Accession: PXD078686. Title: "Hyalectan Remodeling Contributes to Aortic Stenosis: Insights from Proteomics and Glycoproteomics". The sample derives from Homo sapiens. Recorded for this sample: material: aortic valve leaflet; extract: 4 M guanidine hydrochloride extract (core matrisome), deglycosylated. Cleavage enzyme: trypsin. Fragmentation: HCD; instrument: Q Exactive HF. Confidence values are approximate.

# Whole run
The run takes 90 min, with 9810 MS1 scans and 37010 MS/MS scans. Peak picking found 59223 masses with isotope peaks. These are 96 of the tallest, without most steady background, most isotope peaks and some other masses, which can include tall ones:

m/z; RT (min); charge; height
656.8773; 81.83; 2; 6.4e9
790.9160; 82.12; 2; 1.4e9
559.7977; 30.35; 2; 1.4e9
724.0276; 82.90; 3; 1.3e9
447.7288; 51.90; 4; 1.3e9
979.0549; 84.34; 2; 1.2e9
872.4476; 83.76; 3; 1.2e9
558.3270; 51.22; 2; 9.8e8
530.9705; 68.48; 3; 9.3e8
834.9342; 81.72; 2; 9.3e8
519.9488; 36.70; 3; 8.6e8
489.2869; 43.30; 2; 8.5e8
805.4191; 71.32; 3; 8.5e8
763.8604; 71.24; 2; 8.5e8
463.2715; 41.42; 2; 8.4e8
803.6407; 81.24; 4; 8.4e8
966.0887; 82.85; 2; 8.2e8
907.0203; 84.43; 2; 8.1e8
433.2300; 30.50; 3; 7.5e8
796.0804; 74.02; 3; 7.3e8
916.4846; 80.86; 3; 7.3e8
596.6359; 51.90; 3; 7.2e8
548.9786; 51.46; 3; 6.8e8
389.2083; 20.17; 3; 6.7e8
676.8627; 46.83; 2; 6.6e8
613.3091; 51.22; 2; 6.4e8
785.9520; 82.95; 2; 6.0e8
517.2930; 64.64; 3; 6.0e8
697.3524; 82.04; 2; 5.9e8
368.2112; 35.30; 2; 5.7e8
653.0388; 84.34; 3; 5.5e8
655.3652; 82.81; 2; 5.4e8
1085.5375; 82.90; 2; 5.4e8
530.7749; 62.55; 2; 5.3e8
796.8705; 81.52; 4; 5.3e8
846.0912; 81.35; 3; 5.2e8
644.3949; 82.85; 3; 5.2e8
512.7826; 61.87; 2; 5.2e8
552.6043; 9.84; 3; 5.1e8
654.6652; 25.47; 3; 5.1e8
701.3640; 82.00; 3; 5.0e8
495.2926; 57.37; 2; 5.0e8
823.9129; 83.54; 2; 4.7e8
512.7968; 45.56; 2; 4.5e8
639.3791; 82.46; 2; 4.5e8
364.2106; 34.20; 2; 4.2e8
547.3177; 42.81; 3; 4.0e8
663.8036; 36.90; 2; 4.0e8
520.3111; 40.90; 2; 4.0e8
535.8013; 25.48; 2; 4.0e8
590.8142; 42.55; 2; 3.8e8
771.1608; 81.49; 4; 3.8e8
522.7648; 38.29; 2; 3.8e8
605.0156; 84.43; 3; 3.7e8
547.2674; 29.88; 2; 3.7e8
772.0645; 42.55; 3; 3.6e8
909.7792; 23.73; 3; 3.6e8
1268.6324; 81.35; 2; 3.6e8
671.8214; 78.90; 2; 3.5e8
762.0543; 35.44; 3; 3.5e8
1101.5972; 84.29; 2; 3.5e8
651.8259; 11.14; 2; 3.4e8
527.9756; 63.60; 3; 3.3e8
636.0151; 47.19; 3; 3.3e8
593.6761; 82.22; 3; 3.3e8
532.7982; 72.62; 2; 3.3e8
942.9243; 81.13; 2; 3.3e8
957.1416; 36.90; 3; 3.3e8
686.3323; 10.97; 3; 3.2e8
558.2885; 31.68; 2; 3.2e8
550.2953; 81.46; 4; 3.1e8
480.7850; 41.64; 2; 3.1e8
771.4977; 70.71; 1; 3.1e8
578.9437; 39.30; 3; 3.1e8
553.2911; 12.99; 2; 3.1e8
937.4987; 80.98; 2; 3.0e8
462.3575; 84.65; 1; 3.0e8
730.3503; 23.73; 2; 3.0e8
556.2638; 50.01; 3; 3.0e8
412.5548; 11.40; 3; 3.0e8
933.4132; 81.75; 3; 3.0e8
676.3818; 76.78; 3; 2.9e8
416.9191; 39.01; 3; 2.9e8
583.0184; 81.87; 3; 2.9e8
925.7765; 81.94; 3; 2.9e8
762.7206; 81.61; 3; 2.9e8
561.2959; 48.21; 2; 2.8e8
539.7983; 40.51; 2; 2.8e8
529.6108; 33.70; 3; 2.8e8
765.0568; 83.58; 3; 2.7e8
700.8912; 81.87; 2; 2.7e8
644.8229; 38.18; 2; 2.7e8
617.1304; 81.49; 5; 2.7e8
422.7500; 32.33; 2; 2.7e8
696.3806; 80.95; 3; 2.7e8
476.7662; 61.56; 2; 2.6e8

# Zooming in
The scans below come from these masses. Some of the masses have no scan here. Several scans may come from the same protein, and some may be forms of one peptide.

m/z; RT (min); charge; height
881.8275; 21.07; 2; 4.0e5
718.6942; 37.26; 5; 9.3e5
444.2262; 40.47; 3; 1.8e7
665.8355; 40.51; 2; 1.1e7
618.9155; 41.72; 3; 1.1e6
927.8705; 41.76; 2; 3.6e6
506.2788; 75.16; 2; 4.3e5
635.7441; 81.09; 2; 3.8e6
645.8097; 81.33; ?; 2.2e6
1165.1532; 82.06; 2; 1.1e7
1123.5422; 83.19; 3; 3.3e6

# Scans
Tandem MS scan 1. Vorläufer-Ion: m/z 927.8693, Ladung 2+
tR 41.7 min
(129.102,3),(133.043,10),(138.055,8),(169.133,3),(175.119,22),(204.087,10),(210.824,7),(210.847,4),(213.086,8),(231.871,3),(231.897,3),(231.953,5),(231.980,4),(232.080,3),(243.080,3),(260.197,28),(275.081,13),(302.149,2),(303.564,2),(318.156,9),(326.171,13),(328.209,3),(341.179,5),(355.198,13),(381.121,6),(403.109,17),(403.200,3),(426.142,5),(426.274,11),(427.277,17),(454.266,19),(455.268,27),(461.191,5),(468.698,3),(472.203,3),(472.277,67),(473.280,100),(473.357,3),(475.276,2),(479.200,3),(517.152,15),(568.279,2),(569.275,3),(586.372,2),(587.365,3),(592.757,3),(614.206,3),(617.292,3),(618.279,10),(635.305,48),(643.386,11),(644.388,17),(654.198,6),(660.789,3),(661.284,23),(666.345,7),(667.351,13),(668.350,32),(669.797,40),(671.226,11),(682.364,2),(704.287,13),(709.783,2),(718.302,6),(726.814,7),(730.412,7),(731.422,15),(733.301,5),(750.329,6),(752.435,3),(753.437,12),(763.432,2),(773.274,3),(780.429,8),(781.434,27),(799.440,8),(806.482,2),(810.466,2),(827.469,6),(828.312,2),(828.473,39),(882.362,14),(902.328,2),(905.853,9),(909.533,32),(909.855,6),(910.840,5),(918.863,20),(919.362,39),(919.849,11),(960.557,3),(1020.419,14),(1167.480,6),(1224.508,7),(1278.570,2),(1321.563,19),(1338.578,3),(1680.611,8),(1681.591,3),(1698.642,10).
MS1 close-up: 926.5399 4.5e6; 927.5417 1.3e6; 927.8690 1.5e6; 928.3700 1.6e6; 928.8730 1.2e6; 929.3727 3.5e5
Likeliest peptide: C[Pyro-carbamidomethyl]VC[Carbamidomethyl]NPGFTGEDC[Carbamidomethyl]GSRR (favoured)
Source protein: Tenascin-X (TNXB, P22105), if the peptide is right
What each peak is: 175.119 y1 +R, 475.276 y4 +GSR, 635.305 y5 +C[Carbamidomethyl], 750.329 y6 +D, 468.698 y8^2 +GE, 592.757 y10^2 +FT, 1338.578 y12 +PG, 669.797 y12^2, 726.814 y13^2 +N, 243.080 b2 +C[Pyro-carbamidomethyl]V, 403.109 b3 +C[Carbamidomethyl], 517.152 b4 +N, 614.206 b5 +P, 671.226 b6 +G, 1680.611 b15, 617.292 y5-18, 618.279 y5-17, 733.301 y6-17, 1020.419 y9-17, 1167.480 y10-17, 1224.508 y11-17, 1321.563 y12-17, 660.789 y12-18^2, 661.284 y12-17^2, 718.302 y13-17^2, 654.198 b6-17, 902.328 b8-17, 918.863 precursor-18^2, 919.362 precursor-17^2, 302.149 internal-PGF, 403.200 internal-PGFT, 461.191 internal-C[Carbamidomethyl]GSR, 133.043 immonium C(cam)

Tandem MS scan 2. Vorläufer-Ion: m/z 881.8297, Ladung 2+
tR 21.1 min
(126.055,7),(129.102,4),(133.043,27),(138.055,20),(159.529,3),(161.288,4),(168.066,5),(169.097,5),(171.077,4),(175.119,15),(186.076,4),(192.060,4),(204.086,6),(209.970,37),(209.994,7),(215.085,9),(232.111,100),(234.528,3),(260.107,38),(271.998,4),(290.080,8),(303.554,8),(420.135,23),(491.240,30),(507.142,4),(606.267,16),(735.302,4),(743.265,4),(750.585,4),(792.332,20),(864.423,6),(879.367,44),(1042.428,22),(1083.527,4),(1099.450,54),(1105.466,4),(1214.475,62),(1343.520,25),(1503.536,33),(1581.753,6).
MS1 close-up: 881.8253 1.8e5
Likeliest peptide: C[Carbamidomethyl]VC[Carbamidomethyl]EDGYSGEDC[Carbamidomethyl]GVR (secure)
Source protein: Tenascin-X (TNXB, P22105)
What each peak is: 175.119 y1 +R, 491.240 y4 +C[Carbamidomethyl]GV, 606.267 y5 +D, 792.332 y7 +GE, 879.367 y8 +S, 1042.428 y9 +Y, 1099.450 y10 +G, 1214.475 y11 +D, 1343.520 y12 +E, 1503.536 y13 +C[Carbamidomethyl], 260.107 b2 +C[Carbamidomethyl]V, 420.135 b3 +C[Carbamidomethyl], 133.043 a1, 232.111 a2, 290.080 internal-C[Carbamidomethyl]E

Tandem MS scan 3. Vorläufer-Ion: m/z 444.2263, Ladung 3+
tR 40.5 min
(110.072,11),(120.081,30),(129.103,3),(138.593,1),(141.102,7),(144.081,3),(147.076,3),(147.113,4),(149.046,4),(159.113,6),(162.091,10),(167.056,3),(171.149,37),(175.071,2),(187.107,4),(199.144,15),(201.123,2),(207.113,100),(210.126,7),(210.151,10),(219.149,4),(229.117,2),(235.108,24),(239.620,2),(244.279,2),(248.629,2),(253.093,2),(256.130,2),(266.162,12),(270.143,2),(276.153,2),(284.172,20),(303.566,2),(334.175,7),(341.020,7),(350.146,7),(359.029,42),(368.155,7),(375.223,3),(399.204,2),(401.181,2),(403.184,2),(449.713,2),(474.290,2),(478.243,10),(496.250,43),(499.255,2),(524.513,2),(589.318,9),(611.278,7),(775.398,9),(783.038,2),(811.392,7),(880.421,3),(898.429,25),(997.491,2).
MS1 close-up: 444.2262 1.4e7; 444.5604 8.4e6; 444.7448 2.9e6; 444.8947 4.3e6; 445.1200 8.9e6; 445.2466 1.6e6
Likeliest peptide: SFVVSSLDPDHK (secure)
Source protein: Tenascin-X (TNXB, P22105)
What each peak is: 147.113 y1 +K, 284.172 y2 +H, 399.204 y3 +D, 496.250 y4 +P, 248.629 y4^2, 611.278 y5 +D, 811.392 y7 +SL, 898.429 y8 +S, 449.713 y8^2, 997.491 y9 +V, 499.255 y9^2, 235.108 b2 +SF, 334.175 b3 +V, 129.103 y1-18, 266.162 y2-18, 478.243 y4-18, 239.620 y4-18^2, 880.421 y8-18, 207.113 a2, 147.076 internal-SS-28, 159.113 internal-VS-28, 171.149 internal-VV-28, 175.071 internal-SS, 187.107 internal-VS, 199.144 internal-VV, 201.123 internal-SL, 229.117 internal-LD, 253.093 internal-DH, 350.146 internal-PDH, 403.184 internal-SSLD, 110.072 immonium H, 120.081 immonium F

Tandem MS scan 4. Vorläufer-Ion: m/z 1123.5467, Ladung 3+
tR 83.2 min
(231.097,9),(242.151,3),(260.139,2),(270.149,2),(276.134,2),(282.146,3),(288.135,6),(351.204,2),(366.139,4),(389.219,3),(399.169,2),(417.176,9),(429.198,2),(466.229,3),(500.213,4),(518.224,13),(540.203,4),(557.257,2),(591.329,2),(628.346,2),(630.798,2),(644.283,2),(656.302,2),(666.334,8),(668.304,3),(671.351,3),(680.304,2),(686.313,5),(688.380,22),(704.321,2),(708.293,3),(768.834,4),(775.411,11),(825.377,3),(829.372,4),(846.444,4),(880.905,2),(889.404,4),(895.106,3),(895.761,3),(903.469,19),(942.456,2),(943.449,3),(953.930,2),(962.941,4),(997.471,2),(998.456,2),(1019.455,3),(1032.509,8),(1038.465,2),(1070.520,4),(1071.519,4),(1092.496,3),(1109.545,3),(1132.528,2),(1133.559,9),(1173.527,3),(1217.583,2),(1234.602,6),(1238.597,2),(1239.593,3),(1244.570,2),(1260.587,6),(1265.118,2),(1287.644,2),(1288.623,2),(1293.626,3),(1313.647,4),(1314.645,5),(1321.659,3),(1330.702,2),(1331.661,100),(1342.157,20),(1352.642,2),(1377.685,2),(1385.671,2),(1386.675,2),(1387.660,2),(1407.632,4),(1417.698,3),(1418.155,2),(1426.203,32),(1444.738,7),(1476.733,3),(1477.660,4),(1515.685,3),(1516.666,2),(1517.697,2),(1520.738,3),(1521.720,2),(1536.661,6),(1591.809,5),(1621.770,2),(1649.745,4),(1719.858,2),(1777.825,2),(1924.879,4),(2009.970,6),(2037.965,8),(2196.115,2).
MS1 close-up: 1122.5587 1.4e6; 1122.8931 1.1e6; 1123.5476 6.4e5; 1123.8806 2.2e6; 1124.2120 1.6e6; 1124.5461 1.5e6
Likeliest peptide: TEWTPAPGPVDAYEIQFIPTTEGASPPFTAR and a sodium ion in place of a proton (+21.982 Da), position not fixed by the fragments (probable)
Source protein: Tenascin-X (TNXB, P22105)
What each peak is: 591.329 y5, 688.380 y6 +P, 775.411 y7 +S, 846.444 y8 +A, 903.469 y9 +G, 1032.509 y10 +E, 1133.559 y11 +T, 1234.602 y12 +T, 1331.661 y13 +P, 666.334 y13^2, 1444.738 y14 +I, 1591.809 y15 +F, 1719.858 y16 +Q, 2196.115 y20, 1265.118 y23^2 +PVD[Cation:Na], 1293.626 y24^2 +G, 1342.157 y25^2 +P, 1377.685 y26^2 +A, 1426.203 y27^2 +P, 1476.733 y28^2 +T, 231.097 b2 +TE, 417.176 b3 +W, 518.224 b4 +T, 686.313 b6 +PA, 1173.527 b11, 1244.570 b12 +A, 1407.632 b13 +Y, 1536.661 b14 +E, 1649.745 b15 +I, 1777.825 b16 +Q, 1924.879 b17 +F, 2037.965 b18 +I, 671.351 y6-17, 1217.583 y12-17, 1313.647 y13-18, 1314.645 y13-17, 1417.698 y27-17^2, 399.169 b3-18, 500.213 b4-18, 668.304 b6-18, 2009.970 a18, 242.151 internal-IQ, 260.139 internal-WT-28, 276.134 internal-QF, 282.146 internal-SPP, 288.135 internal-WT, 351.204 internal-PGPV, 389.219 internal-IQF, 429.198 internal-PTTE, 557.257 internal-PTTEGA

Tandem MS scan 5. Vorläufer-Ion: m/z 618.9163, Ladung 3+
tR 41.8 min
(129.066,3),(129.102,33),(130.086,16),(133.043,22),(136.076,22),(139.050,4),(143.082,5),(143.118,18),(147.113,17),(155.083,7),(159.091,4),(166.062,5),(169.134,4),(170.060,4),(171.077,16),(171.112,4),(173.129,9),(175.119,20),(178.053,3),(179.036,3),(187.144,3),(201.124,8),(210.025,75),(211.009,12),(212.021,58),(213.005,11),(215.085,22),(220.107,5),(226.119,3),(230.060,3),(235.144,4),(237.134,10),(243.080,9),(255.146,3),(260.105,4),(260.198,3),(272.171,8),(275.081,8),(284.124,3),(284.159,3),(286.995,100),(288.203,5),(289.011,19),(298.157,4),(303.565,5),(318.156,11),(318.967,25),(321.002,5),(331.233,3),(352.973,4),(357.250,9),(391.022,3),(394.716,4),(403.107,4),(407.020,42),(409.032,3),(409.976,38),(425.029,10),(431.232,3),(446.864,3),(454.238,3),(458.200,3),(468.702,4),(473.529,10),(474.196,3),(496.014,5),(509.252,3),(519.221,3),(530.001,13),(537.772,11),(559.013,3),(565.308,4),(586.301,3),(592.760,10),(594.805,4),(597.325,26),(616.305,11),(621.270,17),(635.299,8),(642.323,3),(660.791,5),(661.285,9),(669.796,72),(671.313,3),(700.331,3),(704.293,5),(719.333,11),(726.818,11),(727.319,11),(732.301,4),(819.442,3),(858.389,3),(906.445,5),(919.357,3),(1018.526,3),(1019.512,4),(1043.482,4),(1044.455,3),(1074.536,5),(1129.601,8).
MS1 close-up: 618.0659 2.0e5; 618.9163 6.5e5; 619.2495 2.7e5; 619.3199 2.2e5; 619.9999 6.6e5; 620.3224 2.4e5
Likeliest peptide: C[Pyro-carbamidomethyl]VC[Carbamidomethyl]NPGFTGEDC[Carbamidomethyl]GSRR (favoured)
Source protein: Tenascin-X (TNXB, P22105), if the peptide is right
What each peak is: 175.119 y1 +R, 635.299 y5, 318.156 y5^2, 468.702 y8^2 +GED, 519.221 y9^2 +T, 592.760 y10^2 +F, 621.270 y11^2 +G, 669.796 y12^2 +P, 726.818 y13^2 +N, 243.080 b2 +C[Pyro-carbamidomethyl]V, 403.107 b3 +C[Carbamidomethyl], 660.791 y12-18^2, 661.285 y12-17^2, 215.085 a2, 133.043 immonium C(cam), 727.319 y13^2 M+1

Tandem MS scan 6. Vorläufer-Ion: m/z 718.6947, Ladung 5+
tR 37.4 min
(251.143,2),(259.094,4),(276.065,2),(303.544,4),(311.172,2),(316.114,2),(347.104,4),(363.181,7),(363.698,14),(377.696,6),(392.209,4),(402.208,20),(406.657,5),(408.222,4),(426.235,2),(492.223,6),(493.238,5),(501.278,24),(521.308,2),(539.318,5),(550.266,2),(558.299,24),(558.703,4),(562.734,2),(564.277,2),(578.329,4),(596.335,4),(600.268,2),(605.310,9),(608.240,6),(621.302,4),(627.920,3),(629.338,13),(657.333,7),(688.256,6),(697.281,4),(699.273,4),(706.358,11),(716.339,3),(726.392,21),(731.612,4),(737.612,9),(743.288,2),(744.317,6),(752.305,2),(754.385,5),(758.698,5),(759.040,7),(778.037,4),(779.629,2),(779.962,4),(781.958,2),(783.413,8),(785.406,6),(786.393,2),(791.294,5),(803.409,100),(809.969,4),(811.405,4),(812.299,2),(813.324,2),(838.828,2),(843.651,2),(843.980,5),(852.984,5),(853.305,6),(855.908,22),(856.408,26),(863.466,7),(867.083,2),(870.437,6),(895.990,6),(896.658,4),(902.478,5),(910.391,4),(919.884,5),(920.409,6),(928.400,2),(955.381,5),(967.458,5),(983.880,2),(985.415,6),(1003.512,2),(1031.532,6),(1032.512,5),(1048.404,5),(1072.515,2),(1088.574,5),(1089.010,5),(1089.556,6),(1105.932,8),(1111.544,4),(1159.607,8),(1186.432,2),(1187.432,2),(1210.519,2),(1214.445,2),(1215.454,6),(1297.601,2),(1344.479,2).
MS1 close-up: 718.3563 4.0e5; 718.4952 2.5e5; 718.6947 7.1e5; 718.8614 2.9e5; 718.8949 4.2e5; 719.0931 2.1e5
Likeliest peptide: GRGEC[Carbamidomethyl]HDGSC[Carbamidomethyl]VC[Carbamidomethyl]KDGYAGEDC[Carbamidomethyl]GEEVPTIEGMR as its M+2 isotope (secure)
Source protein: Tenascin-X (TNXB, P22105)
What each peak is: 363.181 y3 +GMR, 492.223 y4 +E, 605.310 y5 +I, 706.358 y6 +T, 803.409 y7 +P, 402.208 y7^2, 902.478 y8 +V, 1031.532 y9 +E, 985.415 y18^2, 697.281 b6, 812.299 b7 +D, 406.657 b7^2, 558.703 b10^2 +GSC[Carbamidomethyl], 1215.454 b11 +V, 608.240 b11^2, 688.256 b12^2 +C[Carbamidomethyl], 752.305 b13^2 +K, 955.381 b17^2, 983.880 b18^2 +G, 1048.404 b19^2 +E, 699.273 b19^3, 1105.932 b20^2 +D, 737.612 b20^3, 1214.445 b22^2 +C[Carbamidomethyl]G, 809.969 b22^3, 852.984 b23^3 +E, 895.990 b24^3 +E, 785.406 y7-18, 786.393 y7-17, 743.288 b13-18^2, 259.094 internal-EE, 276.065 internal-DC[Carbamidomethyl], 316.114 internal-GEE, 347.104 internal-GEC[Carbamidomethyl]

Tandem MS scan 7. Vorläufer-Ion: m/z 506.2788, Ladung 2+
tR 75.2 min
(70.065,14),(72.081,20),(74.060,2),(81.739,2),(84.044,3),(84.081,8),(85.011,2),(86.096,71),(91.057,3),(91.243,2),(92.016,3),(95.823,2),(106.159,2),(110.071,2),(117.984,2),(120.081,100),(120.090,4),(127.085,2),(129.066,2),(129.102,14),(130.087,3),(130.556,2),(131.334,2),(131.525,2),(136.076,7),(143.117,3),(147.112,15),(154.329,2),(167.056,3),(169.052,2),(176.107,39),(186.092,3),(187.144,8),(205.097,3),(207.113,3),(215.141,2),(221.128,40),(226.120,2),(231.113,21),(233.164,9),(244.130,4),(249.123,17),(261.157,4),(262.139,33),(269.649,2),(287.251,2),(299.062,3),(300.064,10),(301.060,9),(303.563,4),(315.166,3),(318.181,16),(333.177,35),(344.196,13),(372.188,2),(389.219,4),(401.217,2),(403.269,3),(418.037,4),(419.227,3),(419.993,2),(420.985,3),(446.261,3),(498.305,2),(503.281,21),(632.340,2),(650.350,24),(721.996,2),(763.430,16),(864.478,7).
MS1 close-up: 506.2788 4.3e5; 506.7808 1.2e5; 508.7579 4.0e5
Likeliest peptide: FTLFGIAN[Deamidated]K (secure)
Source protein: Tenascin-X (TNXB, P22105)
What each peak is: 147.112 y1 +K, 262.139 y2 +N[Deamidated], 333.177 y3 +A, 446.261 y4 +I, 503.281 y5 +G, 650.350 y6 +F, 763.430 y7 +L, 864.478 y8 +T, 249.123 b2 +FT, 129.102 y1-18, 130.087 y1-17, 244.130 y2-18, 315.166 y3-18, 231.113 b2-18, 344.196 b3-18, 221.128 a2, 187.144 internal-TL-28, 205.097 internal-FG, 215.141 internal-TL, 233.164 internal-LF-28, 261.157 internal-LF, 318.181 internal-LFG, 389.219 internal-FGIA, 419.227 internal-TLFG, 74.060 immonium T, 84.081 immonium K-17, 86.096 immonium L/I, 120.081 immonium F

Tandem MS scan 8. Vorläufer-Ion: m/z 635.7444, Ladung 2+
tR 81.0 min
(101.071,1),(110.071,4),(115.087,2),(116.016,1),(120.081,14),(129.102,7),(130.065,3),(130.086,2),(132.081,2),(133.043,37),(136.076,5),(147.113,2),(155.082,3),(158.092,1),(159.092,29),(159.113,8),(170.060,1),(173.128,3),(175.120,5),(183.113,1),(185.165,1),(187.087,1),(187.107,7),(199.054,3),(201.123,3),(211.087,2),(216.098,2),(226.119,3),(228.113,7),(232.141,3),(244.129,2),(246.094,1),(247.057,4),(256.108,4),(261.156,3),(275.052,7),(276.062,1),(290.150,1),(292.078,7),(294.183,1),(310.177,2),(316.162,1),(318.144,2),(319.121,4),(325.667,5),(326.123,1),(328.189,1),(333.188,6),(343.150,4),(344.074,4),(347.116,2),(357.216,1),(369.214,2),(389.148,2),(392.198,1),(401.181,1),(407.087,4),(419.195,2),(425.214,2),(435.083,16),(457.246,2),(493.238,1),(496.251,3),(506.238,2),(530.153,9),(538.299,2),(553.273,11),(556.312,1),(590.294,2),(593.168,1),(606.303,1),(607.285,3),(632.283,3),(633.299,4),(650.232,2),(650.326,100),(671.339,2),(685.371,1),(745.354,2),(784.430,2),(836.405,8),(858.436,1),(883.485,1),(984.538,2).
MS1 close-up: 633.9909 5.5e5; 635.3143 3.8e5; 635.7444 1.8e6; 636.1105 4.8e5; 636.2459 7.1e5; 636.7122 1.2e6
Likeliest peptide: C[Pyro-carbamidomethyl]MC[Carbamidomethyl]WPGYTGR (favoured)
Source protein: Tenascin-X (TNXB, P22105), if the peptide is right
What each peak is: 175.120 y1 +R, 232.141 y2 +G, 333.188 y3 +T, 496.251 y4 +Y, 553.273 y5 +G, 650.326 y6 +P, 325.667 y6^2, 836.405 y7 +W, 275.052 b2 +C[Pyro-carbamidomethyl]M, 435.083 b3 +C[Carbamidomethyl], 158.092 y1-17, 316.162 y3-17, 633.299 y6-17, 116.016 a1, 247.057 a2, 407.087 a3, 155.082 internal-PG, 292.078 internal-MC[Carbamidomethyl], 318.144 internal-PGY, 319.121 internal-C[Carbamidomethyl]W-28, 347.116 internal-C[Carbamidomethyl]W, 419.195 internal-PGYT, 133.043 immonium C(cam), 136.076 immonium Y, 159.092 immonium W

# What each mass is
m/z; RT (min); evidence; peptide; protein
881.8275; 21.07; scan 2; C[Carbamidomethyl]VC[Carbamidomethyl]EDGYSGEDC[Carbamidomethyl]GVR; TNXB
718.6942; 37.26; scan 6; GRGEC[Carbamidomethyl]HDGSC[Carbamidomethyl]VC[Carbamidomethyl]KDGYAGEDC[Carbamidomethyl]GEEVPTIEGMR as its M+2 isotope; TNXB
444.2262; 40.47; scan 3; SFVVSSLDPDHK; TNXB
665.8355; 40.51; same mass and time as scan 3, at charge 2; SFVVSSLDPDHK; TNXB
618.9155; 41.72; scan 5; C[Pyro-carbamidomethyl]VC[Carbamidomethyl]NPGFTGEDC[Carbamidomethyl]GSRR (uncertain); TNXB, if the peptide is right
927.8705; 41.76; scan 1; C[Pyro-carbamidomethyl]VC[Carbamidomethyl]NPGFTGEDC[Carbamidomethyl]GSRR (uncertain); TNXB, if the peptide is right
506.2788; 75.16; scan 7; FTLFGIAN[Deamidated]K; TNXB
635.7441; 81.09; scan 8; C[Pyro-carbamidomethyl]MC[Carbamidomethyl]WPGYTGR (uncertain); TNXB, if the peptide is right
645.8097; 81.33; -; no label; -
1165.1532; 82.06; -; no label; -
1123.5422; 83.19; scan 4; TEWTPAPGPVDAYEIQFIPTTEGASPPFTAR with a sodium ion in place of a proton (+21.982 Da); the site is not settled; TNXB

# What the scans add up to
- Scans 2, 3, 4, 6 and 7: 5 peptides of Tenascin-X (TNXB, P22105). These scans cover residues 574-588, 725-756, 767-797, 1211-1222 and 1225-1233 of its 4244 residues. Scans 1, 5 and 8 may belong here too.